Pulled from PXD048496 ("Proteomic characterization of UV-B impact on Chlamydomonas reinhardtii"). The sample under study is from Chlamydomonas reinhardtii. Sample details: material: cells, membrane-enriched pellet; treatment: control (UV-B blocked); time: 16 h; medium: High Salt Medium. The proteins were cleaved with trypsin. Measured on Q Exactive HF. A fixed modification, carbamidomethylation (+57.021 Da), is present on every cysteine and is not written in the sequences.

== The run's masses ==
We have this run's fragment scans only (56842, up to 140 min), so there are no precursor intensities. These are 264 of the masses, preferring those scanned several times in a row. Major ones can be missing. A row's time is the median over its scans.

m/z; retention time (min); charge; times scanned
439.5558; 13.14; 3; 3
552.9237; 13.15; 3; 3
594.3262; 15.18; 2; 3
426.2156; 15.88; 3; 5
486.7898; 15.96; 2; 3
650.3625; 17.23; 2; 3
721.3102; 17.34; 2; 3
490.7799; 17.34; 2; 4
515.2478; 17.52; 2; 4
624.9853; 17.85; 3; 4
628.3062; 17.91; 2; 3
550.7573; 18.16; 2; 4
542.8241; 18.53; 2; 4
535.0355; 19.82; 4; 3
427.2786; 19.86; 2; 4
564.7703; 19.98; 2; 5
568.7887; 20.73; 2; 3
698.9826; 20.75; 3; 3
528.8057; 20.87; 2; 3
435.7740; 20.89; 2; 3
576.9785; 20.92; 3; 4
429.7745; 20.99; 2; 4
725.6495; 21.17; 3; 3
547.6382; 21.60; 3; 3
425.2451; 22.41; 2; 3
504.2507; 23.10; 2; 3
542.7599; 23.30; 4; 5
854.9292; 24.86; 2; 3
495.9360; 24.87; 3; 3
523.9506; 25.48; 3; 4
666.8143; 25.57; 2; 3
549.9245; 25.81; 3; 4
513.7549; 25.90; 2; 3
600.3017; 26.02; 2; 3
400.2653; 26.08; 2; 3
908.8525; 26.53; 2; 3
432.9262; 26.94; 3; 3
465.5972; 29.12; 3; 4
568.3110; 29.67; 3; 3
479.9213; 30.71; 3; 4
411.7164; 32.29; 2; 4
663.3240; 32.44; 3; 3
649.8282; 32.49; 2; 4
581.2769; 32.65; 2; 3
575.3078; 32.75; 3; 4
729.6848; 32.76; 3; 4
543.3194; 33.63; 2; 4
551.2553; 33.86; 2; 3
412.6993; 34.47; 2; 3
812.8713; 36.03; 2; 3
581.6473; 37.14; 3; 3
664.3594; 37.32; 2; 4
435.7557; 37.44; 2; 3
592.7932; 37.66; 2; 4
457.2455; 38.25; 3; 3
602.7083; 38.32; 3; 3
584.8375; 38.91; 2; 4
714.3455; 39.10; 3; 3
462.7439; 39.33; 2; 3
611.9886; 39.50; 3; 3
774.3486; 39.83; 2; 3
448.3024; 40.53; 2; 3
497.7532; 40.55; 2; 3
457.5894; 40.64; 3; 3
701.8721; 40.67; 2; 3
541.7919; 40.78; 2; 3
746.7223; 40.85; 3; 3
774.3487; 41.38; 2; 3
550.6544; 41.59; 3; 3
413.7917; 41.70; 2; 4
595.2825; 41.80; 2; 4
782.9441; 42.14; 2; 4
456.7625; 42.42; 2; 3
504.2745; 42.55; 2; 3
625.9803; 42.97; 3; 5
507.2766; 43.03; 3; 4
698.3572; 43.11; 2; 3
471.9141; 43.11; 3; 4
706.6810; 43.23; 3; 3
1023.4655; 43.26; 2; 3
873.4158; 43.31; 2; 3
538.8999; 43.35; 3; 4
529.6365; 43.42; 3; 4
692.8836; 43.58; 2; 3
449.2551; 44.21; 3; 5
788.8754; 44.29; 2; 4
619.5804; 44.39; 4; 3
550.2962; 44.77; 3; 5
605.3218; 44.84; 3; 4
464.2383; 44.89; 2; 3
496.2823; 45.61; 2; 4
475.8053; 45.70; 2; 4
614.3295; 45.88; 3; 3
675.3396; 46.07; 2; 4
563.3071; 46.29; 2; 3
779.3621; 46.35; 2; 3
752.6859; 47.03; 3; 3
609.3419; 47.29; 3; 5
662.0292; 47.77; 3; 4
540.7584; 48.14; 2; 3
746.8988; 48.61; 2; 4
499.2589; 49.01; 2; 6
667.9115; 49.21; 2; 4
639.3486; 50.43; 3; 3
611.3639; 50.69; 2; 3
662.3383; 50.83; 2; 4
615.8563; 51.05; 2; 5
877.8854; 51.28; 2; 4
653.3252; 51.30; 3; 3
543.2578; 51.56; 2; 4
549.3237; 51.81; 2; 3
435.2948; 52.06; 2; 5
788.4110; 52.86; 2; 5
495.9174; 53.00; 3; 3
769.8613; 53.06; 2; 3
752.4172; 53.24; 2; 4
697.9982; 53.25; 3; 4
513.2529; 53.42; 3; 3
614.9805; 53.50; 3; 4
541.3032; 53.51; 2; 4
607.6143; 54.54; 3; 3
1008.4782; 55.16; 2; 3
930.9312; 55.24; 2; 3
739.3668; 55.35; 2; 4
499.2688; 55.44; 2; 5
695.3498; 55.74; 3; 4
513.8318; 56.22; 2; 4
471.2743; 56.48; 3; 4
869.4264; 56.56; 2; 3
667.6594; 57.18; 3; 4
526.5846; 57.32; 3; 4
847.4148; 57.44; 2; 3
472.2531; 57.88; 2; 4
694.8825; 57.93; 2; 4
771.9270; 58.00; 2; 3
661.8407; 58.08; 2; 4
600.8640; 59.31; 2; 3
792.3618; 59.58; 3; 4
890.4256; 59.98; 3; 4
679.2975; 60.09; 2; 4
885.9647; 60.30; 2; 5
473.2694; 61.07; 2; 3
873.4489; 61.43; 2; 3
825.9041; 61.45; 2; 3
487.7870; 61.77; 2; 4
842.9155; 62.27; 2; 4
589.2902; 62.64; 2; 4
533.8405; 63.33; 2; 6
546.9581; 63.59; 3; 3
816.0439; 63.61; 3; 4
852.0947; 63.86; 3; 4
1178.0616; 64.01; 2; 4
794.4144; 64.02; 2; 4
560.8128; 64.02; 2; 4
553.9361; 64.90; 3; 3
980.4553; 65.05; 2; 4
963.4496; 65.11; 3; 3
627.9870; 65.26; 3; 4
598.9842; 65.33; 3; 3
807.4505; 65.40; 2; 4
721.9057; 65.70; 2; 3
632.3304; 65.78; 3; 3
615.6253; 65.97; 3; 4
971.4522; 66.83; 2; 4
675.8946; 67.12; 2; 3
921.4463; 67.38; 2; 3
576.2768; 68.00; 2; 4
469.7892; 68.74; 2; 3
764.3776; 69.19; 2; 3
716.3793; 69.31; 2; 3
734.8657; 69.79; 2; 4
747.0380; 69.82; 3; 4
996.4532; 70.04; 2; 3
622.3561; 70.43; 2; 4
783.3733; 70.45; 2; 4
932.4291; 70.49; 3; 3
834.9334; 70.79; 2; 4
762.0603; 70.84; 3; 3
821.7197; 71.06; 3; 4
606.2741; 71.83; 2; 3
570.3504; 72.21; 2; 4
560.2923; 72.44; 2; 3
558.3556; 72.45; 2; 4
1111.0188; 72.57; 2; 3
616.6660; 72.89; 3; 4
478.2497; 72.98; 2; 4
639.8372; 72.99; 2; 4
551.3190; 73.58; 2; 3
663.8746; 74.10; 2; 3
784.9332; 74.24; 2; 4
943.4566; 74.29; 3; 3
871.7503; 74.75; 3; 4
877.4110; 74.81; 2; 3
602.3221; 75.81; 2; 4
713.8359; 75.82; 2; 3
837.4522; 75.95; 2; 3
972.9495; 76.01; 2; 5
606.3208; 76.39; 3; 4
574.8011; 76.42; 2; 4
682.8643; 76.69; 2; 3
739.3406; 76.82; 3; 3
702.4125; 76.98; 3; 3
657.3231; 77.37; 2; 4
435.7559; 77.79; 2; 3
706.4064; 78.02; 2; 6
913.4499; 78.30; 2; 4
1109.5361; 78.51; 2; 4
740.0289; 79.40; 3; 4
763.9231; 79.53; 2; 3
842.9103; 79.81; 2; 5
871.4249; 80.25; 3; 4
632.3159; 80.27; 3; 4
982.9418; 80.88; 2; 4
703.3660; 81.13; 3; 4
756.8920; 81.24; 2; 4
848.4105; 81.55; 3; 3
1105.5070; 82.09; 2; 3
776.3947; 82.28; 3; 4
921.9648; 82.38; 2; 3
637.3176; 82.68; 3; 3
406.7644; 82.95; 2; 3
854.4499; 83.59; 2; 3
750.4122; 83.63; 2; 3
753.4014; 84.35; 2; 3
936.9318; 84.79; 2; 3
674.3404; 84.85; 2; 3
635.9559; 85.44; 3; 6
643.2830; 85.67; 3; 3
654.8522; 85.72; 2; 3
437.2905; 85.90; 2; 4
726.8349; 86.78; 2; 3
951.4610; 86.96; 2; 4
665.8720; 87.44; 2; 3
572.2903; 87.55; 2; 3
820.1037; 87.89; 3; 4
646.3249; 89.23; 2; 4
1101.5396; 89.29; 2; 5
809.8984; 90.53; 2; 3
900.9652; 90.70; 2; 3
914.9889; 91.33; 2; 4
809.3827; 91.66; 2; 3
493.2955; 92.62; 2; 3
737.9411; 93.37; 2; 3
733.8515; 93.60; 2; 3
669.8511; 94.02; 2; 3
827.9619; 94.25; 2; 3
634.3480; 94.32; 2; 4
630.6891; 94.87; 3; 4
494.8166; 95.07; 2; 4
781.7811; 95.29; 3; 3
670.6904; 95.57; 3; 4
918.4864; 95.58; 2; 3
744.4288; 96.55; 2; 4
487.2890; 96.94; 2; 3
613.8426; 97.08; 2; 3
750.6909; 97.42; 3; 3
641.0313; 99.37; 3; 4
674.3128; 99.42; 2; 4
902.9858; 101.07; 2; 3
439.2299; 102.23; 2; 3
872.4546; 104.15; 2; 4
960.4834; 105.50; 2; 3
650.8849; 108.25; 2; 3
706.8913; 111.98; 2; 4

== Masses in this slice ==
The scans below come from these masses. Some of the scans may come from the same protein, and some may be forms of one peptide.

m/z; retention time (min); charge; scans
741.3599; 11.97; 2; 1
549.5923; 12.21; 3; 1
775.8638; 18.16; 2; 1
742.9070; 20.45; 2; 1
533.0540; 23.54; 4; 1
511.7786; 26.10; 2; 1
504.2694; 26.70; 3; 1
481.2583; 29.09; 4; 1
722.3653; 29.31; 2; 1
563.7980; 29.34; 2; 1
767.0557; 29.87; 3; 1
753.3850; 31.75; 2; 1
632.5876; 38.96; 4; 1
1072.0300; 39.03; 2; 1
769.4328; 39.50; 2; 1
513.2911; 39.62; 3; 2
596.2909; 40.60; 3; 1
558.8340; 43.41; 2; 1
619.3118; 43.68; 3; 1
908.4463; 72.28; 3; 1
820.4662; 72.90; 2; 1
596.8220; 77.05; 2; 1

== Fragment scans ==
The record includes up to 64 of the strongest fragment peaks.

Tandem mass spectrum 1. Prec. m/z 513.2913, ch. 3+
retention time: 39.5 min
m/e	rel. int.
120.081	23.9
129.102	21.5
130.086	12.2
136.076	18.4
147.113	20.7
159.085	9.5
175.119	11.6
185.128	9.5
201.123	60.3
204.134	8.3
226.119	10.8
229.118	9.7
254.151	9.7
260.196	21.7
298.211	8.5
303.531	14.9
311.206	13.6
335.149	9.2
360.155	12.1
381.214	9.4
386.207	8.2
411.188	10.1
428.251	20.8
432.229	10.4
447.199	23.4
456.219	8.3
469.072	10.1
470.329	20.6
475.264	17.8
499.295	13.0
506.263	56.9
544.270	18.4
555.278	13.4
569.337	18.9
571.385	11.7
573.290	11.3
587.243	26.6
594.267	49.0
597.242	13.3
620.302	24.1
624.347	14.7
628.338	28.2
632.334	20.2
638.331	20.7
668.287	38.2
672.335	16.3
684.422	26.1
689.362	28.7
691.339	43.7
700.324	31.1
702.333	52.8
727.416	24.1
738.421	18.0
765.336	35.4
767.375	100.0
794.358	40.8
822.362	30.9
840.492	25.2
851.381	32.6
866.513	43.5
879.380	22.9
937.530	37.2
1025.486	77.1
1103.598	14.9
Top candidate: DLTASIAGTHTPILK - 0.99
From: Uncharacterized protein (CHLRE_07g339700v5, A8ITJ3)
Fragment annotation:
m/z 129.102: y1-H2O
m/z 130.086: y1-NH3
m/z 147.113: y1
m/z 201.123: a2
m/z 229.118: b2
m/z 260.196: y2
m/z 470.329: y4
m/z 569.337: y11 2+
m/z 571.385: y5
m/z 866.513: y8
m/z 937.530: y9

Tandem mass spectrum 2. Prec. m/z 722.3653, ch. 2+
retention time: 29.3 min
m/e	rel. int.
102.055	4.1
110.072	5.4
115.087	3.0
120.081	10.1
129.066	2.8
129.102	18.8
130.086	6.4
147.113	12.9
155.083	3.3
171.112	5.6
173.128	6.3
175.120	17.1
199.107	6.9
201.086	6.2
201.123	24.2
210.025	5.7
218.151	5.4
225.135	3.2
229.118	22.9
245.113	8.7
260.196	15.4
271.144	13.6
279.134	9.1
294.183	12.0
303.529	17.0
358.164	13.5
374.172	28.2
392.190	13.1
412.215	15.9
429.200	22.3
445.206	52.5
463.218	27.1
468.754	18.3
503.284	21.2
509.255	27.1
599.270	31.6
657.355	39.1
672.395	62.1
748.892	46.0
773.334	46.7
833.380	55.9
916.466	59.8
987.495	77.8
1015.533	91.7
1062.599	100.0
Top candidate: VEEAVDEPDLSLK - 0.99
From: RNA helicase (CHLRE_06g306850v5, A0A2K3DRJ8)
Fragment annotation:
m/z 102.055: E immonium
m/z 129.102: y1-H2O
m/z 130.086: y1-NH3
m/z 147.113: y1
m/z 201.123: a2
m/z 229.118: b2
m/z 260.196: y2
m/z 358.164: b3
m/z 429.200: b4
m/z 672.395: y6
m/z 916.466: y8
m/z 1015.533: y9

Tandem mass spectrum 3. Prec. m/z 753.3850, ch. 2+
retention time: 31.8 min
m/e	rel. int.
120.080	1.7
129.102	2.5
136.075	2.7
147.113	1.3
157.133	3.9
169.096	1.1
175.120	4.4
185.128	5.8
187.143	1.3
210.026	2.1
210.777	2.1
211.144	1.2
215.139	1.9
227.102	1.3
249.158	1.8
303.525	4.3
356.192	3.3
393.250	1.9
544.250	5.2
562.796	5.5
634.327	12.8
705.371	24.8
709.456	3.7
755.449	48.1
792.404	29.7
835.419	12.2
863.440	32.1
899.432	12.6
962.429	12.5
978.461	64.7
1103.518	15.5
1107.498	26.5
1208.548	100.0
Top candidate: AILTEDASASGMIAR - 0.99
From: NAD(P)-binding domain-containing protein (CHLRE_06g300700v5, A0A2K3DR14)
Fragment annotation:
m/z 157.133: a2
m/z 175.120: y1
m/z 185.128: b2
m/z 187.143: internal-LT-CO
m/z 215.139: internal-LT
m/z 634.327: y6
m/z 705.371: y7
m/z 792.404: y8
m/z 863.440: y9
m/z 978.461: y10
m/z 1107.498: y11
m/z 1208.548: y12

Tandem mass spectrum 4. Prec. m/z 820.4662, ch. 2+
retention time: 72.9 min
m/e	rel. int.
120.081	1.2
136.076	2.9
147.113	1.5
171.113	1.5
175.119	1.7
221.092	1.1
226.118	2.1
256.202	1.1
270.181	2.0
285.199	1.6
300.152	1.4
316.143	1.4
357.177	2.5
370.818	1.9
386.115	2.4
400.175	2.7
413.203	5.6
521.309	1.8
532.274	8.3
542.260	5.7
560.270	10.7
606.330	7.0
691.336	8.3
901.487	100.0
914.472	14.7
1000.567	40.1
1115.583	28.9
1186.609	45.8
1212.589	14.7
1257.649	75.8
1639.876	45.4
Top candidate: LGLVAADVPIVGCVTR - 0.90
From: starch synthase (CHLRE_13g579598v5, A0A2K3D094)
Fragment annotation:
m/z 171.113: b2
m/z 175.119: y1
m/z 256.202: a3
m/z 270.181: internal-GLV
m/z 357.177: internal-VAAD
m/z 901.487: y8
m/z 1000.567: y9
m/z 1115.583: y10
m/z 1186.609: y11
m/z 1257.649: y12

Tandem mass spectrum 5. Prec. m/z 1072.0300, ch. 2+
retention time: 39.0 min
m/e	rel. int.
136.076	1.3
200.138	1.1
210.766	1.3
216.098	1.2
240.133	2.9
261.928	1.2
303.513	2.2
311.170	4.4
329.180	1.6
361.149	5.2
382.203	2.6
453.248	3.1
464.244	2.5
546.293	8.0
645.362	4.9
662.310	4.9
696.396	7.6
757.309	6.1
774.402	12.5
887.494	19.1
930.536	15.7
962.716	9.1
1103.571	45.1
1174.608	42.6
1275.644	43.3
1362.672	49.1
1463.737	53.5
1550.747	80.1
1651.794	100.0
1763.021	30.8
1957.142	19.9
Top candidate: YTNITSTSTASELEVGGSGLR - 0.99
From: RNA helicase (CHLRE_06g306850v5, A0A2K3DRJ8)
Fragment annotation:
m/z 136.076: Y immonium
m/z 216.098: internal-TN
m/z 311.170: internal-TNI-H2O
m/z 329.180: internal-TNI
m/z 361.149: b3-H2O
m/z 546.293: y6
m/z 645.362: y7
m/z 662.310: b6-H2O
m/z 774.402: y8
m/z 887.494: y9
m/z 1103.571: y11
m/z 1174.608: y12
m/z 1275.644: y13
m/z 1362.672: y14
m/z 1463.737: y15
m/z 1550.747: y16
m/z 1651.794: y17

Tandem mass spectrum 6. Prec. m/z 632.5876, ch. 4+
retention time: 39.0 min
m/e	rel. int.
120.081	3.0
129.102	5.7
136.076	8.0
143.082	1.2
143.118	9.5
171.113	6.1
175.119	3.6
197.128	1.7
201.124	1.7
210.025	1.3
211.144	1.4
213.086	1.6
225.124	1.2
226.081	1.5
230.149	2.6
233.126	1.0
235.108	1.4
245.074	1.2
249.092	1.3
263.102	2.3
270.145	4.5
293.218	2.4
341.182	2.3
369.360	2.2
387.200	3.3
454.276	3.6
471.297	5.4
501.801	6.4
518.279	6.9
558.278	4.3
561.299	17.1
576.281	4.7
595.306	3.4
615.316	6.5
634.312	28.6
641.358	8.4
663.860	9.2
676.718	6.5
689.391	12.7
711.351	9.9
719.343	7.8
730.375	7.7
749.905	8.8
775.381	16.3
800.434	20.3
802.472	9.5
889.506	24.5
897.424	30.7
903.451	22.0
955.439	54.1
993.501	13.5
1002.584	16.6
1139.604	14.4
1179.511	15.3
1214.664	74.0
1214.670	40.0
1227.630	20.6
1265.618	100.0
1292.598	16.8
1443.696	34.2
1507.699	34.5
Top candidate: AVAATKVEEAVDEPDLSLKSEGLR - 0.90
From: RNA helicase (CHLRE_06g306850v5, A0A2K3DRJ8)
Fragment annotation:
m/z 143.118: a2
m/z 171.113: b2
m/z 175.119: y1
m/z 501.801: y9 2+
m/z 561.299: y5
m/z 663.860: y12-NH3 2+
m/z 689.391: y6
m/z 802.472: y7
m/z 889.506: y8
m/z 993.501: y18 2+
m/z 1002.584: y9
m/z 1214.670: y11
m/z 1507.699: b15-H2O

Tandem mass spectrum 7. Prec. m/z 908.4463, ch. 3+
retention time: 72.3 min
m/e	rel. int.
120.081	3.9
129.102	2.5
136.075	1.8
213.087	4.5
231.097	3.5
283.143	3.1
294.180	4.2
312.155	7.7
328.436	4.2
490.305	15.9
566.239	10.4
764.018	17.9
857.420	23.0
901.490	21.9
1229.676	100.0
Top candidate: ETVVDGFGPDDDFVAGGPTDIKPVFK isolated at M+1 - 0.60
From: RNA helicase (CHLRE_12g539100v5, A0A2K3D5D3), if the peptide is right
Fragment annotation:
m/z 120.081: F immonium
m/z 129.102: y1-H2O
m/z 213.087: b2-H2O
m/z 231.097: b2
m/z 294.180: y2
m/z 312.155: b3-H2O
m/z 490.305: y4
m/z 1229.676: y12

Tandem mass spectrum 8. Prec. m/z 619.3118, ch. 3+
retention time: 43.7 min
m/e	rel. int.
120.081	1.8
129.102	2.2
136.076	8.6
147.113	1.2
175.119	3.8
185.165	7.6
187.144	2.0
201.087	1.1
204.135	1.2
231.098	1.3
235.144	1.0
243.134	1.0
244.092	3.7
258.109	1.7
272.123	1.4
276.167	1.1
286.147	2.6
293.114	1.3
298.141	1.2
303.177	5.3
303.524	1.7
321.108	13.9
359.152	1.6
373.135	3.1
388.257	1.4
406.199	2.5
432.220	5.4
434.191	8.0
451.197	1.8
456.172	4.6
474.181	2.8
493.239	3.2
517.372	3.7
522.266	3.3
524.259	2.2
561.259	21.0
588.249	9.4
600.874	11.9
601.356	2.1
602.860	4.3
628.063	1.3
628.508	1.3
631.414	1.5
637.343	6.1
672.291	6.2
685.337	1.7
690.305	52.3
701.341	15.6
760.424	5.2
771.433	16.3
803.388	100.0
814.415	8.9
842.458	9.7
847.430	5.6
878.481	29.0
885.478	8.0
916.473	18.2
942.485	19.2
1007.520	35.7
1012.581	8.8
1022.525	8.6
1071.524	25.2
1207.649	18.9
Top candidate: LVDQETVEGAILHM(+15.99)ER - 0.99
From: Plastid lipid-associated protein/fibrillin conserved domain-containing protein (CHLRE_12g534250v5, A8IVP7)
Fragment annotation:
m/z 175.119: y1
m/z 185.165: a2
m/z 286.147: y2-H2O
m/z 451.197: y3
m/z 524.259: y4-CH4SO
m/z 588.249: y4
m/z 637.343: y5-CH4SO
m/z 701.341: y5
m/z 814.415: y6
m/z 878.481: y8-CH4SO
m/z 942.485: y8
m/z 1071.524: y9
m/z 1207.649: y11-CH4SO

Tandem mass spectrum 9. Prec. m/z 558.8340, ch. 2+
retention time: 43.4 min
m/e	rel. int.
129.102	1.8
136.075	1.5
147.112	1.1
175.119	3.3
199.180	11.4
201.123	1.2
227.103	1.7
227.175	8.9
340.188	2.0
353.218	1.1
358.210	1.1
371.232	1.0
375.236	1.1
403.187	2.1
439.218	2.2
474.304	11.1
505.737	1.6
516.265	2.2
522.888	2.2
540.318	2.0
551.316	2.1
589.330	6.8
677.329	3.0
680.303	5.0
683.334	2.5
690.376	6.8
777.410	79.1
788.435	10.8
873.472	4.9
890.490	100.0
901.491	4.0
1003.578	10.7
Top candidate: ILISTDVLSR - 0.99
From: RNA helicase (CHLRE_06g306850v5, A0A2K3DRJ8)
Fragment annotation:
m/z 175.119: y1
m/z 199.180: a2
m/z 201.123: internal-IS
m/z 227.175: b2
m/z 358.210: y3-NH3
m/z 375.236: y3
m/z 474.304: y4
m/z 589.330: y5
m/z 690.376: y6
m/z 777.410: y7
m/z 873.472: y8-NH3
m/z 890.490: y8
m/z 1003.578: y9

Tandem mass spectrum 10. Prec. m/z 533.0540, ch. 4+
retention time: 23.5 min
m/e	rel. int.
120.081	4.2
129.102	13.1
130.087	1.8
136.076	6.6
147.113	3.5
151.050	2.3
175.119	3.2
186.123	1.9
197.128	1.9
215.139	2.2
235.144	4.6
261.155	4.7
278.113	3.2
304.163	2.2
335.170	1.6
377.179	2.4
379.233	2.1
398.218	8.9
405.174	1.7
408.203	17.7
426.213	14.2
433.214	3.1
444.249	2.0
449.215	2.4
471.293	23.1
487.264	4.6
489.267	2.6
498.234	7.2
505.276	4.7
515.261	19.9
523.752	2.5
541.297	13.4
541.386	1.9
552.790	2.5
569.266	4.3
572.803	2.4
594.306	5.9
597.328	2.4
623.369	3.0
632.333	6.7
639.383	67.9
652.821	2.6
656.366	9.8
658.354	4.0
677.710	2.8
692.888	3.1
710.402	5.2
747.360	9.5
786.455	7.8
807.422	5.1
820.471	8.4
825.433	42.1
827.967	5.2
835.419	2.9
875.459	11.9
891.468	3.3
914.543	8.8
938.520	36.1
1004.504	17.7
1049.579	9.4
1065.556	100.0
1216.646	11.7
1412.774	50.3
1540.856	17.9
Top candidate: VYNVLKPVLVEKDKAEER - 0.99
From: NAD(P)-binding domain-containing protein (CHLRE_06g300700v5, A0A2K3DR14)
Fragment annotation:
m/z 136.076: Y immonium
m/z 175.119: y1
m/z 235.144: a2
m/z 304.163: y2
m/z 377.179: b3
m/z 632.333: y5
m/z 658.354: y11 2+
m/z 710.402: prec 3+
m/z 747.360: y6
m/z 875.459: y7
m/z 1004.504: y8
m/z 1216.646: y10
m/z 1412.774: y12
m/z 1540.856: y13

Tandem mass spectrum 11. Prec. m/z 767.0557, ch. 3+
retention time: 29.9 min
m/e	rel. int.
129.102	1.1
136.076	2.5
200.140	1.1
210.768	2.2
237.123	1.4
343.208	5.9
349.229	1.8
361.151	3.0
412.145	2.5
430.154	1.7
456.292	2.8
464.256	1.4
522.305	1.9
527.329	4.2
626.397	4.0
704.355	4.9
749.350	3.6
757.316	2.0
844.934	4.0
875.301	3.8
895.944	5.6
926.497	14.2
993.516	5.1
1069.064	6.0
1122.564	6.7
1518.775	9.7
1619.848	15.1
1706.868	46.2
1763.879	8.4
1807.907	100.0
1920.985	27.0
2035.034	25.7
Compared with scan 5, this peptide measures about 156.10 Da heavier. Moved by the same mass: scan 5's y14 to 1518.775 (y15 here), y15 to 1619.848 (y16 here), y16 to 1706.868 (y17 here), y17 to 1807.907 (y18 here).
Top candidate: YTNITSTSTASELEVGGSGLRR - 0.90
From: RNA helicase (CHLRE_06g306850v5, A0A2K3DRJ8)
Fragment annotation:
m/z 136.076: Y immonium
m/z 237.123: a2
m/z 361.151: b3-H2O
m/z 522.305: y10 2+
m/z 844.934: y17-H2O 2+
m/z 895.944: y18-NH3 2+
m/z 1518.775: y15
m/z 1619.848: y16
m/z 1706.868: y17
m/z 1807.907: y18
m/z 1920.985: y19
m/z 2035.034: y20

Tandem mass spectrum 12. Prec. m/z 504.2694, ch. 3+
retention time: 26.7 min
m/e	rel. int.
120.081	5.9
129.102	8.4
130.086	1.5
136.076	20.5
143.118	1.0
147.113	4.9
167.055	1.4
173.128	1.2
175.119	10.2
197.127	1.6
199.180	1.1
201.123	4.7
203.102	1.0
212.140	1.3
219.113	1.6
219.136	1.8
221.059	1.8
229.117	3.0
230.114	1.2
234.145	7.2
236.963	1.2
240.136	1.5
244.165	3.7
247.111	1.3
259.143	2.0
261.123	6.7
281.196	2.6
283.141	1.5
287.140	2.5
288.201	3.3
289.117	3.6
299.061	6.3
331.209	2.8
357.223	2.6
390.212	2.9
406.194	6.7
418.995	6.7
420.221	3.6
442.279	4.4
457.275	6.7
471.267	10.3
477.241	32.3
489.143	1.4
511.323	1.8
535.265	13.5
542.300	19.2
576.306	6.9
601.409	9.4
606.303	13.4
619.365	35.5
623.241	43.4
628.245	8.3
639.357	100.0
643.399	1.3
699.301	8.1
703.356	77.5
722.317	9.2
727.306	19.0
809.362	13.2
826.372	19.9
Top candidate: KFILVTSVGCGDSK - 0.90
From: NAD(P)-binding domain-containing protein (CHLRE_06g300700v5, A0A2K3DR14)
Fragment annotation:
m/z 120.081: F immonium
m/z 129.102: y1-H2O
m/z 130.086: y1-NH3
m/z 147.113: y1
m/z 234.145: y2
m/z 259.143: b2-NH3
m/z 406.194: y4
m/z 601.409: b5
m/z 623.241: y6
m/z 722.317: y7

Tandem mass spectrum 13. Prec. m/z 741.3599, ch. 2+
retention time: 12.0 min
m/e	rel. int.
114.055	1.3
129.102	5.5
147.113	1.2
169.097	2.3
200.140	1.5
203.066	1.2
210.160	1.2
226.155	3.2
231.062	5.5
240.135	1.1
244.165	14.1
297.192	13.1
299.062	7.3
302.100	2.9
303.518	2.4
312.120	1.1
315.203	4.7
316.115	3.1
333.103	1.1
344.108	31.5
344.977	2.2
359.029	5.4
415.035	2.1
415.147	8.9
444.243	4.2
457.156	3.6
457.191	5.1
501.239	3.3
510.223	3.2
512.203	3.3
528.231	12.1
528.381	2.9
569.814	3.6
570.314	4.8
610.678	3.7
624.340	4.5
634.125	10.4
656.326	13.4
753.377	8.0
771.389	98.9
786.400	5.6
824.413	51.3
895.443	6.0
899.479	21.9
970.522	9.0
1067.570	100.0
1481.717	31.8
Top candidate: (+42.01)-ADDAPAKPTEEAPK - 0.99
From: RNA helicase (CHLRE_06g306850v5, A0A2K3DRJ8)
Fragment annotation:
m/z 114.055: b1
m/z 129.102: y1-H2O
m/z 147.113: y1
m/z 169.097: internal-AP
m/z 200.140: internal-AK
m/z 203.066: internal-DD-CO
m/z 226.155: y2-H2O
m/z 231.062: internal-DD
m/z 240.135: internal-APA
m/z 244.165: y2
m/z 297.192: y3-H2O
m/z 302.100: internal-DDA
m/z 315.203: y3
m/z 316.115: a3
m/z 344.108: b3
m/z 415.147: b4
m/z 444.243: y4
m/z 457.191: internal-PTEE
m/z 512.203: b5
m/z 528.231: internal-PTEEA
m/z 569.814: y11 2+
m/z 570.314: y11 2+ isotope
m/z 624.340: internal-PAKPTE
m/z 656.326: y6-H2O
m/z 753.377: y7-H2O
m/z 771.389: y7
m/z 899.479: y8
m/z 970.522: y9
m/z 1067.570: y10
m/z 1481.717: prec

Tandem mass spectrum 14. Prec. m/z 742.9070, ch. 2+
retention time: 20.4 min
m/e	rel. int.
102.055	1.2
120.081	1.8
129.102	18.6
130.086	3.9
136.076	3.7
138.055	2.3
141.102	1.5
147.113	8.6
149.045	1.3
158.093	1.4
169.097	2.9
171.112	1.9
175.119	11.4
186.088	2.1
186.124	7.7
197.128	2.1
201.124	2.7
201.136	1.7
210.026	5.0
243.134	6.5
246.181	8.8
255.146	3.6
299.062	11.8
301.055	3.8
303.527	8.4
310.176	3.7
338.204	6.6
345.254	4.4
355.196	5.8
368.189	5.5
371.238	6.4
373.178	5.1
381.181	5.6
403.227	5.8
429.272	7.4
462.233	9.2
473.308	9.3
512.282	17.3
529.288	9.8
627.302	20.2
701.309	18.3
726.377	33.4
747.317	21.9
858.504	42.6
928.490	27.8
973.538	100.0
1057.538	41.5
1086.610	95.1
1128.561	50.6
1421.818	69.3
Top candidate: (+27.99)-NAGKLDVNTAQVVK - 0.85; else NAGK(+27.99)LDVNTAQVVK - 0.05
The doubt is over which residue is modified.
From: Homoserine kinase (CHLRE_02g082250v5, A8I826)
Fragment annotation, assuming the first:
m/z 129.102: y1-H2O
m/z 130.086: y1-NH3
m/z 147.113: y1
m/z 186.088: a2
m/z 186.124: internal-GK
m/z 246.181: y2
m/z 462.233: b9-H2O 2+
m/z 473.308: y4
m/z 512.282: b5
m/z 726.377: b7
m/z 858.504: y8
m/z 973.538: y9
m/z 1086.610: y10

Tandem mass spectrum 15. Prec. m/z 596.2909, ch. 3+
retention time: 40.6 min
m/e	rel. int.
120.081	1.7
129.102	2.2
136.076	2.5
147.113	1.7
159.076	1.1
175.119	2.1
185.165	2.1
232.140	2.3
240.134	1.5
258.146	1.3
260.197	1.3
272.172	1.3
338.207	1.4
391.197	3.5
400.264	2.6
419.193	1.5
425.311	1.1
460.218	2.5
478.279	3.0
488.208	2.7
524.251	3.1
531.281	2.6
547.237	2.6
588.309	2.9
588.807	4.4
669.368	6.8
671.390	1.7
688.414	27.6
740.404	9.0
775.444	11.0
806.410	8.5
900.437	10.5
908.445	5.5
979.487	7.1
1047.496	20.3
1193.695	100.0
Top candidate: TGVAYTFFCAGPDKPR - 0.99
From: RNA helicase (CHLRE_12g539100v5, A0A2K3D5D3)
Fragment annotation:
m/z 120.081: F immonium
m/z 136.076: Y immonium
m/z 159.076: b2
m/z 175.119: y1
m/z 240.134: b3-H2O
m/z 258.146: b3
m/z 272.172: y2
m/z 391.197: internal-GVAY
m/z 400.264: y3
m/z 524.251: y9 2+
m/z 669.368: y6
m/z 740.404: y7
m/z 900.437: y8
m/z 1047.496: y9

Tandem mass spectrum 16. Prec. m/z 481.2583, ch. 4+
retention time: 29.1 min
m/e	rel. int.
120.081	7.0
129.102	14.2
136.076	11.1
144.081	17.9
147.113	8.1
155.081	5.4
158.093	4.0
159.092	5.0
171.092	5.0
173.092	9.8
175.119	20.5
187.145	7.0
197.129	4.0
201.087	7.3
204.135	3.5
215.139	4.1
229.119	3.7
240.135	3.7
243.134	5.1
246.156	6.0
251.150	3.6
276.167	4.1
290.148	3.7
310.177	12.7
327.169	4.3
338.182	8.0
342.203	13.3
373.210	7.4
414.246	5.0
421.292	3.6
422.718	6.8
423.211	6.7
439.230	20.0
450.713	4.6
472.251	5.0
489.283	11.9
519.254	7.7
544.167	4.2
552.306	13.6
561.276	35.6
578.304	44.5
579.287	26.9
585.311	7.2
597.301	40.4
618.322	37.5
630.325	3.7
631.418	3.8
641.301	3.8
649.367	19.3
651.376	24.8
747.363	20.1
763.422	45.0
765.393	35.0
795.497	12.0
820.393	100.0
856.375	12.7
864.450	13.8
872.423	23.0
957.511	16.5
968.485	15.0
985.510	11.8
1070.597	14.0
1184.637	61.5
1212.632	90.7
Top candidate: LSDRDREILGGIGTTYR - 0.99
From: LysM domain-containing protein (CHLRE_09g393765v5, A8J094)
Fragment annotation:
m/z 136.076: Y immonium
m/z 158.093: y1-NH3
m/z 175.119: y1
m/z 290.148: y5-H2O 2+
m/z 338.182: y2
m/z 373.210: internal-IGTT
m/z 439.230: y3
m/z 472.251: b4
m/z 578.304: b10 2+
m/z 579.287: y5-H2O
m/z 597.301: y5
m/z 872.423: b7
m/z 957.511: a8
m/z 968.485: b8-NH3
m/z 985.510: b8
m/z 1184.637: a11
m/z 1212.632: b11

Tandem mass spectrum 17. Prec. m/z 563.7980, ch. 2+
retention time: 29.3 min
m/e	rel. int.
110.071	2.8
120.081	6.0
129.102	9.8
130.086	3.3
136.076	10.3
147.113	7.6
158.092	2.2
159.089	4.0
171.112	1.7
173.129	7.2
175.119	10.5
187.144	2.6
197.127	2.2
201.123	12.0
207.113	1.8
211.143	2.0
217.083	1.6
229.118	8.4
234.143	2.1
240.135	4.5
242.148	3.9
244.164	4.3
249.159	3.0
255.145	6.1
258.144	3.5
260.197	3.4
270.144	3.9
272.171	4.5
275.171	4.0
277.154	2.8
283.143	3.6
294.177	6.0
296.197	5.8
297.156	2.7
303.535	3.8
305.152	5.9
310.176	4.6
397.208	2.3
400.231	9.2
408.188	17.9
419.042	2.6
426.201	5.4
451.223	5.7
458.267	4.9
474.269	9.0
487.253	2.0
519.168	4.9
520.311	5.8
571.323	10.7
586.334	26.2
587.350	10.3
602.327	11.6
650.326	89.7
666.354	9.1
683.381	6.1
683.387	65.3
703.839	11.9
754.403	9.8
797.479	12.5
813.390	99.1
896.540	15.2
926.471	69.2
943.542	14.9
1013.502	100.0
Top candidate: ISLYSYGAPR - 0.99
From: Fungal lipase-type domain-containing protein (CHLRE_01g002400v5, A0A2K3E4U8)
Fragment annotation:
m/z 136.076: Y immonium
m/z 158.092: y1-NH3
m/z 173.129: a2
m/z 175.119: y1
m/z 201.123: b2
m/z 249.159: internal-LY-CO
m/z 255.145: y2-NH3
m/z 272.171: y2
m/z 277.154: internal-LY
m/z 296.197: b3-H2O
m/z 400.231: y4
m/z 650.326: y6
m/z 813.390: y7
m/z 926.471: y8
m/z 1013.502: y9

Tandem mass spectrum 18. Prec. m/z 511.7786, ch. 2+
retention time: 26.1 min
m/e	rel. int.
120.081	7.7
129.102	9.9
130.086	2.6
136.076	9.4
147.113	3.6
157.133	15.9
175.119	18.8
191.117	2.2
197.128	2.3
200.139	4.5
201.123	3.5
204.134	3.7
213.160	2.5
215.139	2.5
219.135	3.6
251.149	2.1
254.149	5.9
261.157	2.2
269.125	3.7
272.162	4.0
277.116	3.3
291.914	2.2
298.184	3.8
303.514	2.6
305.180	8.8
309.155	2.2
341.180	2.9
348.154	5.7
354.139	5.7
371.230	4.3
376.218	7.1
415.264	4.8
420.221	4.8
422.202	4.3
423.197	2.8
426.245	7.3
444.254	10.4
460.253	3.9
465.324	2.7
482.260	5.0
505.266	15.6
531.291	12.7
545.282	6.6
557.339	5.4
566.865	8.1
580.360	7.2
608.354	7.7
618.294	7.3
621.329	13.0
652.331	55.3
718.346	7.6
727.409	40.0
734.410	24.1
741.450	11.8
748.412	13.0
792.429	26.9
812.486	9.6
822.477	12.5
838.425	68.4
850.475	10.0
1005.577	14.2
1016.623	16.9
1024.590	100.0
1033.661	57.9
Top candidate: ALSVFEATGK - 0.99
From: Plastid lipid-associated protein/fibrillin conserved domain-containing protein (CHLRE_12g534250v5, A8IVP7)
Fragment annotation:
m/z 120.081: F immonium
m/z 129.102: y1-H2O
m/z 130.086: y1-NH3
m/z 147.113: y1
m/z 157.133: a2
m/z 204.134: y2
m/z 254.149: b3-H2O
m/z 272.162: b3
m/z 305.180: y3
m/z 348.154: internal-FEA
m/z 371.230: b4
m/z 376.218: y4
m/z 505.266: y5
m/z 652.331: y6
m/z 838.425: y8

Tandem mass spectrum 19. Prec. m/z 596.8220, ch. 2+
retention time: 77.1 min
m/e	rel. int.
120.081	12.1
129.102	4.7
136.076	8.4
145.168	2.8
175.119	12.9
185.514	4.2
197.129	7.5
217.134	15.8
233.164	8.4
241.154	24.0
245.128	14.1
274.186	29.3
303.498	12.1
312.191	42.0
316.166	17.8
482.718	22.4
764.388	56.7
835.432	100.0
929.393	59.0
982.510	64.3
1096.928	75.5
Top candidate: IPFAFLDDVR - 0.99
From: R-SNARE protein, VAMP71-family (CHLRE_06g278172v5, A0A2K3DP36)
Fragment annotation:
m/z 120.081: F immonium
m/z 175.119: y1
m/z 217.134: internal-PF-CO
m/z 245.128: internal-PF
m/z 274.186: y2
m/z 316.166: internal-PFA
m/z 764.388: y6
m/z 835.432: y7
m/z 982.510: y8

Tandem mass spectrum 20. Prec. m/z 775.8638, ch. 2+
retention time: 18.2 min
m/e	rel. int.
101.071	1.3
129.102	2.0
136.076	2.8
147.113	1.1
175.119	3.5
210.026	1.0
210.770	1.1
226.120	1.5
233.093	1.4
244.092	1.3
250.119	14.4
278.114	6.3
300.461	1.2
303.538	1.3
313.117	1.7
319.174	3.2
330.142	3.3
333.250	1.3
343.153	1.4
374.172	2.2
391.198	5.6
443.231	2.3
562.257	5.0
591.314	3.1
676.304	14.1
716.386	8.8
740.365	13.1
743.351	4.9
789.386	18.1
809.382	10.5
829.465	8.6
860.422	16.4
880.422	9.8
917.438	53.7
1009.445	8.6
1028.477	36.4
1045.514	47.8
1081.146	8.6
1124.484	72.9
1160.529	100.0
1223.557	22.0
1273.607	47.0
Top candidate: NYLDQGALNNESGR - 0.99
From: ATP-dependent Clp protease proteolytic subunit (clpP, P42380)
Fragment annotation:
m/z 101.071: Q immonium
m/z 136.076: Y immonium
m/z 175.119: y1
m/z 244.092: internal-DQ
m/z 250.119: a2
m/z 278.114: b2
m/z 319.174: y3
m/z 374.172: b3-NH3
m/z 391.198: b3
m/z 562.257: y5
m/z 676.304: y6
m/z 789.386: y7
m/z 860.422: y8
m/z 917.438: y9
m/z 1028.477: y10-NH3
m/z 1045.514: y10
m/z 1160.529: y11
m/z 1273.607: y12

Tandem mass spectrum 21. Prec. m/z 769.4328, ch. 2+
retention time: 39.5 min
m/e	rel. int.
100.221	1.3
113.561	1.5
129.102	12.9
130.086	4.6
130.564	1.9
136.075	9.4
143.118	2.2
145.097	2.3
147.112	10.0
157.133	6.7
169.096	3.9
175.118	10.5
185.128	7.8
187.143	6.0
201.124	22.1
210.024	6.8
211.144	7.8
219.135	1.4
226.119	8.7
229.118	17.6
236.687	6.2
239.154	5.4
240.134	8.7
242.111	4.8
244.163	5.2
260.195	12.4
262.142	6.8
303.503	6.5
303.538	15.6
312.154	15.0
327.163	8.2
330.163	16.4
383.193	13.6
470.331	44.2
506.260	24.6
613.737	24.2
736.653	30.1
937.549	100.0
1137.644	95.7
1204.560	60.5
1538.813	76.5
Same neutral mass as scan 1, at another charge and at about the same time. Shared peaks include scan 1's b2, y1, y2, y4 and y9.
Top candidate: DLTASIAGTHTPILK - 0.99
From: Uncharacterized protein (CHLRE_07g339700v5, A8ITJ3)
Fragment annotation:
m/z 129.102: y1-H2O
m/z 130.086: y1-NH3
m/z 147.112: y1
m/z 157.133: internal-IA-CO
m/z 185.128: internal-IA
m/z 201.124: a2
m/z 211.144: internal-PI
m/z 229.118: b2
m/z 260.195: y2
m/z 312.154: b3-H2O
m/z 330.163: b3
m/z 383.193: b4-H2O
m/z 470.331: y4
m/z 937.549: y9
m/z 1137.644: y11

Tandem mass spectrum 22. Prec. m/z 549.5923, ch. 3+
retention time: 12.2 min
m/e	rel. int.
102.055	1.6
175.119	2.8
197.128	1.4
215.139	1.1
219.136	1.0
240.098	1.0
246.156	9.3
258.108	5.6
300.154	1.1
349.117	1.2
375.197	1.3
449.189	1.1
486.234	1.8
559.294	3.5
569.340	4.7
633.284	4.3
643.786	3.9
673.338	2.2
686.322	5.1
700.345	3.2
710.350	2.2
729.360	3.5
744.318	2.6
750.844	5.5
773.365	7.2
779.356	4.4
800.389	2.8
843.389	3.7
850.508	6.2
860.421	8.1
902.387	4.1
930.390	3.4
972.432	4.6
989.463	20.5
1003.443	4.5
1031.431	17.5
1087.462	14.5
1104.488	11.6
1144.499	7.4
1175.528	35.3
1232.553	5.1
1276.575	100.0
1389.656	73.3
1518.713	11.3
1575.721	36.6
Top candidate: AGELTADEAREEEAR - 0.99
From: RNA helicase (CHLRE_12g539100v5, A0A2K3D5D3)
Fragment annotation:
m/z 102.055: E immonium
m/z 175.119: y1
m/z 197.128: internal-LT-H2O
m/z 215.139: internal-LT
m/z 240.098: b3-H2O
m/z 246.156: y2
m/z 258.108: b3
m/z 300.154: internal-GEL
m/z 375.197: y3
m/z 486.234: y4-H2O
m/z 633.284: y5
m/z 686.322: y12-H2O 2+
m/z 750.844: y13-H2O 2+
m/z 779.356: y14-H2O 2+
m/z 843.389: y7-NH3
m/z 860.421: y7
m/z 972.432: y8-NH3
m/z 989.463: y8
m/z 1087.462: y9-NH3
m/z 1104.488: y9
m/z 1175.528: y10
m/z 1276.575: y11
m/z 1389.656: y12
m/z 1518.713: y13
m/z 1575.721: y14

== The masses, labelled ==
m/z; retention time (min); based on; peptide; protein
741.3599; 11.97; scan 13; (+42.01)-ADDAPAKPTEEAPK; RNA helicase (A0A2K3DRJ8)
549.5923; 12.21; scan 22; AGELTADEAREEEAR; RNA helicase (A0A2K3D5D3)
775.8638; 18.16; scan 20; NYLDQGALNNESGR; clpP
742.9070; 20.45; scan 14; (+27.99)-NAGKLDVNTAQVVK (site uncertain); Homoserine kinase (A8I826)
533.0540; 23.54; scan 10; VYNVLKPVLVEKDKAEER; NAD(P)-binding domain-containing protein (A0A2K3DR14)
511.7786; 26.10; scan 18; ALSVFEATGK; Plastid lipid-associated protein/fibrillin conserved domain-containing protein (A8IVP7)
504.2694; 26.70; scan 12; KFILVTSVGCGDSK; NAD(P)-binding domain-containing protein (A0A2K3DR14)
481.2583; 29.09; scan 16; LSDRDREILGGIGTTYR; LysM domain-containing protein (A8J094)
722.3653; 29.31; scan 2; VEEAVDEPDLSLK; RNA helicase (A0A2K3DRJ8)
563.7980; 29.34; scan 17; ISLYSYGAPR; Fungal lipase-type domain-containing protein (A0A2K3E4U8)
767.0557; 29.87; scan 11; YTNITSTSTASELEVGGSGLRR; RNA helicase (A0A2K3DRJ8)
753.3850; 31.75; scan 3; AILTEDASASGMIAR; NAD(P)-binding domain-containing protein (A0A2K3DR14)
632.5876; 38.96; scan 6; AVAATKVEEAVDEPDLSLKSEGLR; RNA helicase (A0A2K3DRJ8)
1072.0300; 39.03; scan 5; YTNITSTSTASELEVGGSGLR; RNA helicase (A0A2K3DRJ8)
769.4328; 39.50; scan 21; DLTASIAGTHTPILK; Uncharacterized protein (A8ITJ3)
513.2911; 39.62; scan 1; DLTASIAGTHTPILK; Uncharacterized protein (A8ITJ3)
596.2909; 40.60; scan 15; TGVAYTFFCAGPDKPR; RNA helicase (A0A2K3D5D3)
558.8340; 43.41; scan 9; ILISTDVLSR; RNA helicase (A0A2K3DRJ8)
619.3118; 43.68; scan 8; LVDQETVEGAILHM(+15.99)ER; Plastid lipid-associated protein/fibrillin conserved domain-containing protein (A8IVP7)
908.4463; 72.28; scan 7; ETVVDGFGPDDDFVAGGPTDIKPVFK isolated at M+1 (uncertain); RNA helicase (A0A2K3D5D3), if the peptide is right
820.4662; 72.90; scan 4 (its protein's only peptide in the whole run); LGLVAADVPIVGCVTR; starch synthase (A0A2K3D094) (rests on one peptide)
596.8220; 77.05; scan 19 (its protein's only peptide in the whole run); IPFAFLDDVR; R-SNARE protein, VAMP71-family (A0A2K3DP36) (rests on one peptide)

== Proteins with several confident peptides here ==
- Scans 2, 5, 6, 9, 11 and 13: 6 peptides of RNA helicase (CHLRE_06g306850v5, A0A2K3DRJ8). These scans cover residues 2-15, 61-84, 202-223 and 407-416 of its 504 residues.
- Scans 3, 10 and 12: 3 peptides of NAD(P)-binding domain-containing protein (CHLRE_06g300700v5, A0A2K3DR14). These scans cover residues 151-164, 171-188 and 217-231 of its 271 residues.
- Scans 8 and 18: 2 peptides of Plastid lipid-associated protein/fibrillin conserved domain-containing protein (CHLRE_12g534250v5, A8IVP7). These scans cover residues 44-53 and 71-86 of its 213 residues.
- Scans 15 and 22: 2 peptides of RNA helicase (CHLRE_12g539100v5, A0A2K3D5D3). These scans cover residues 27-41 and 552-567 of its 623 residues. Scan 7 may belong here too.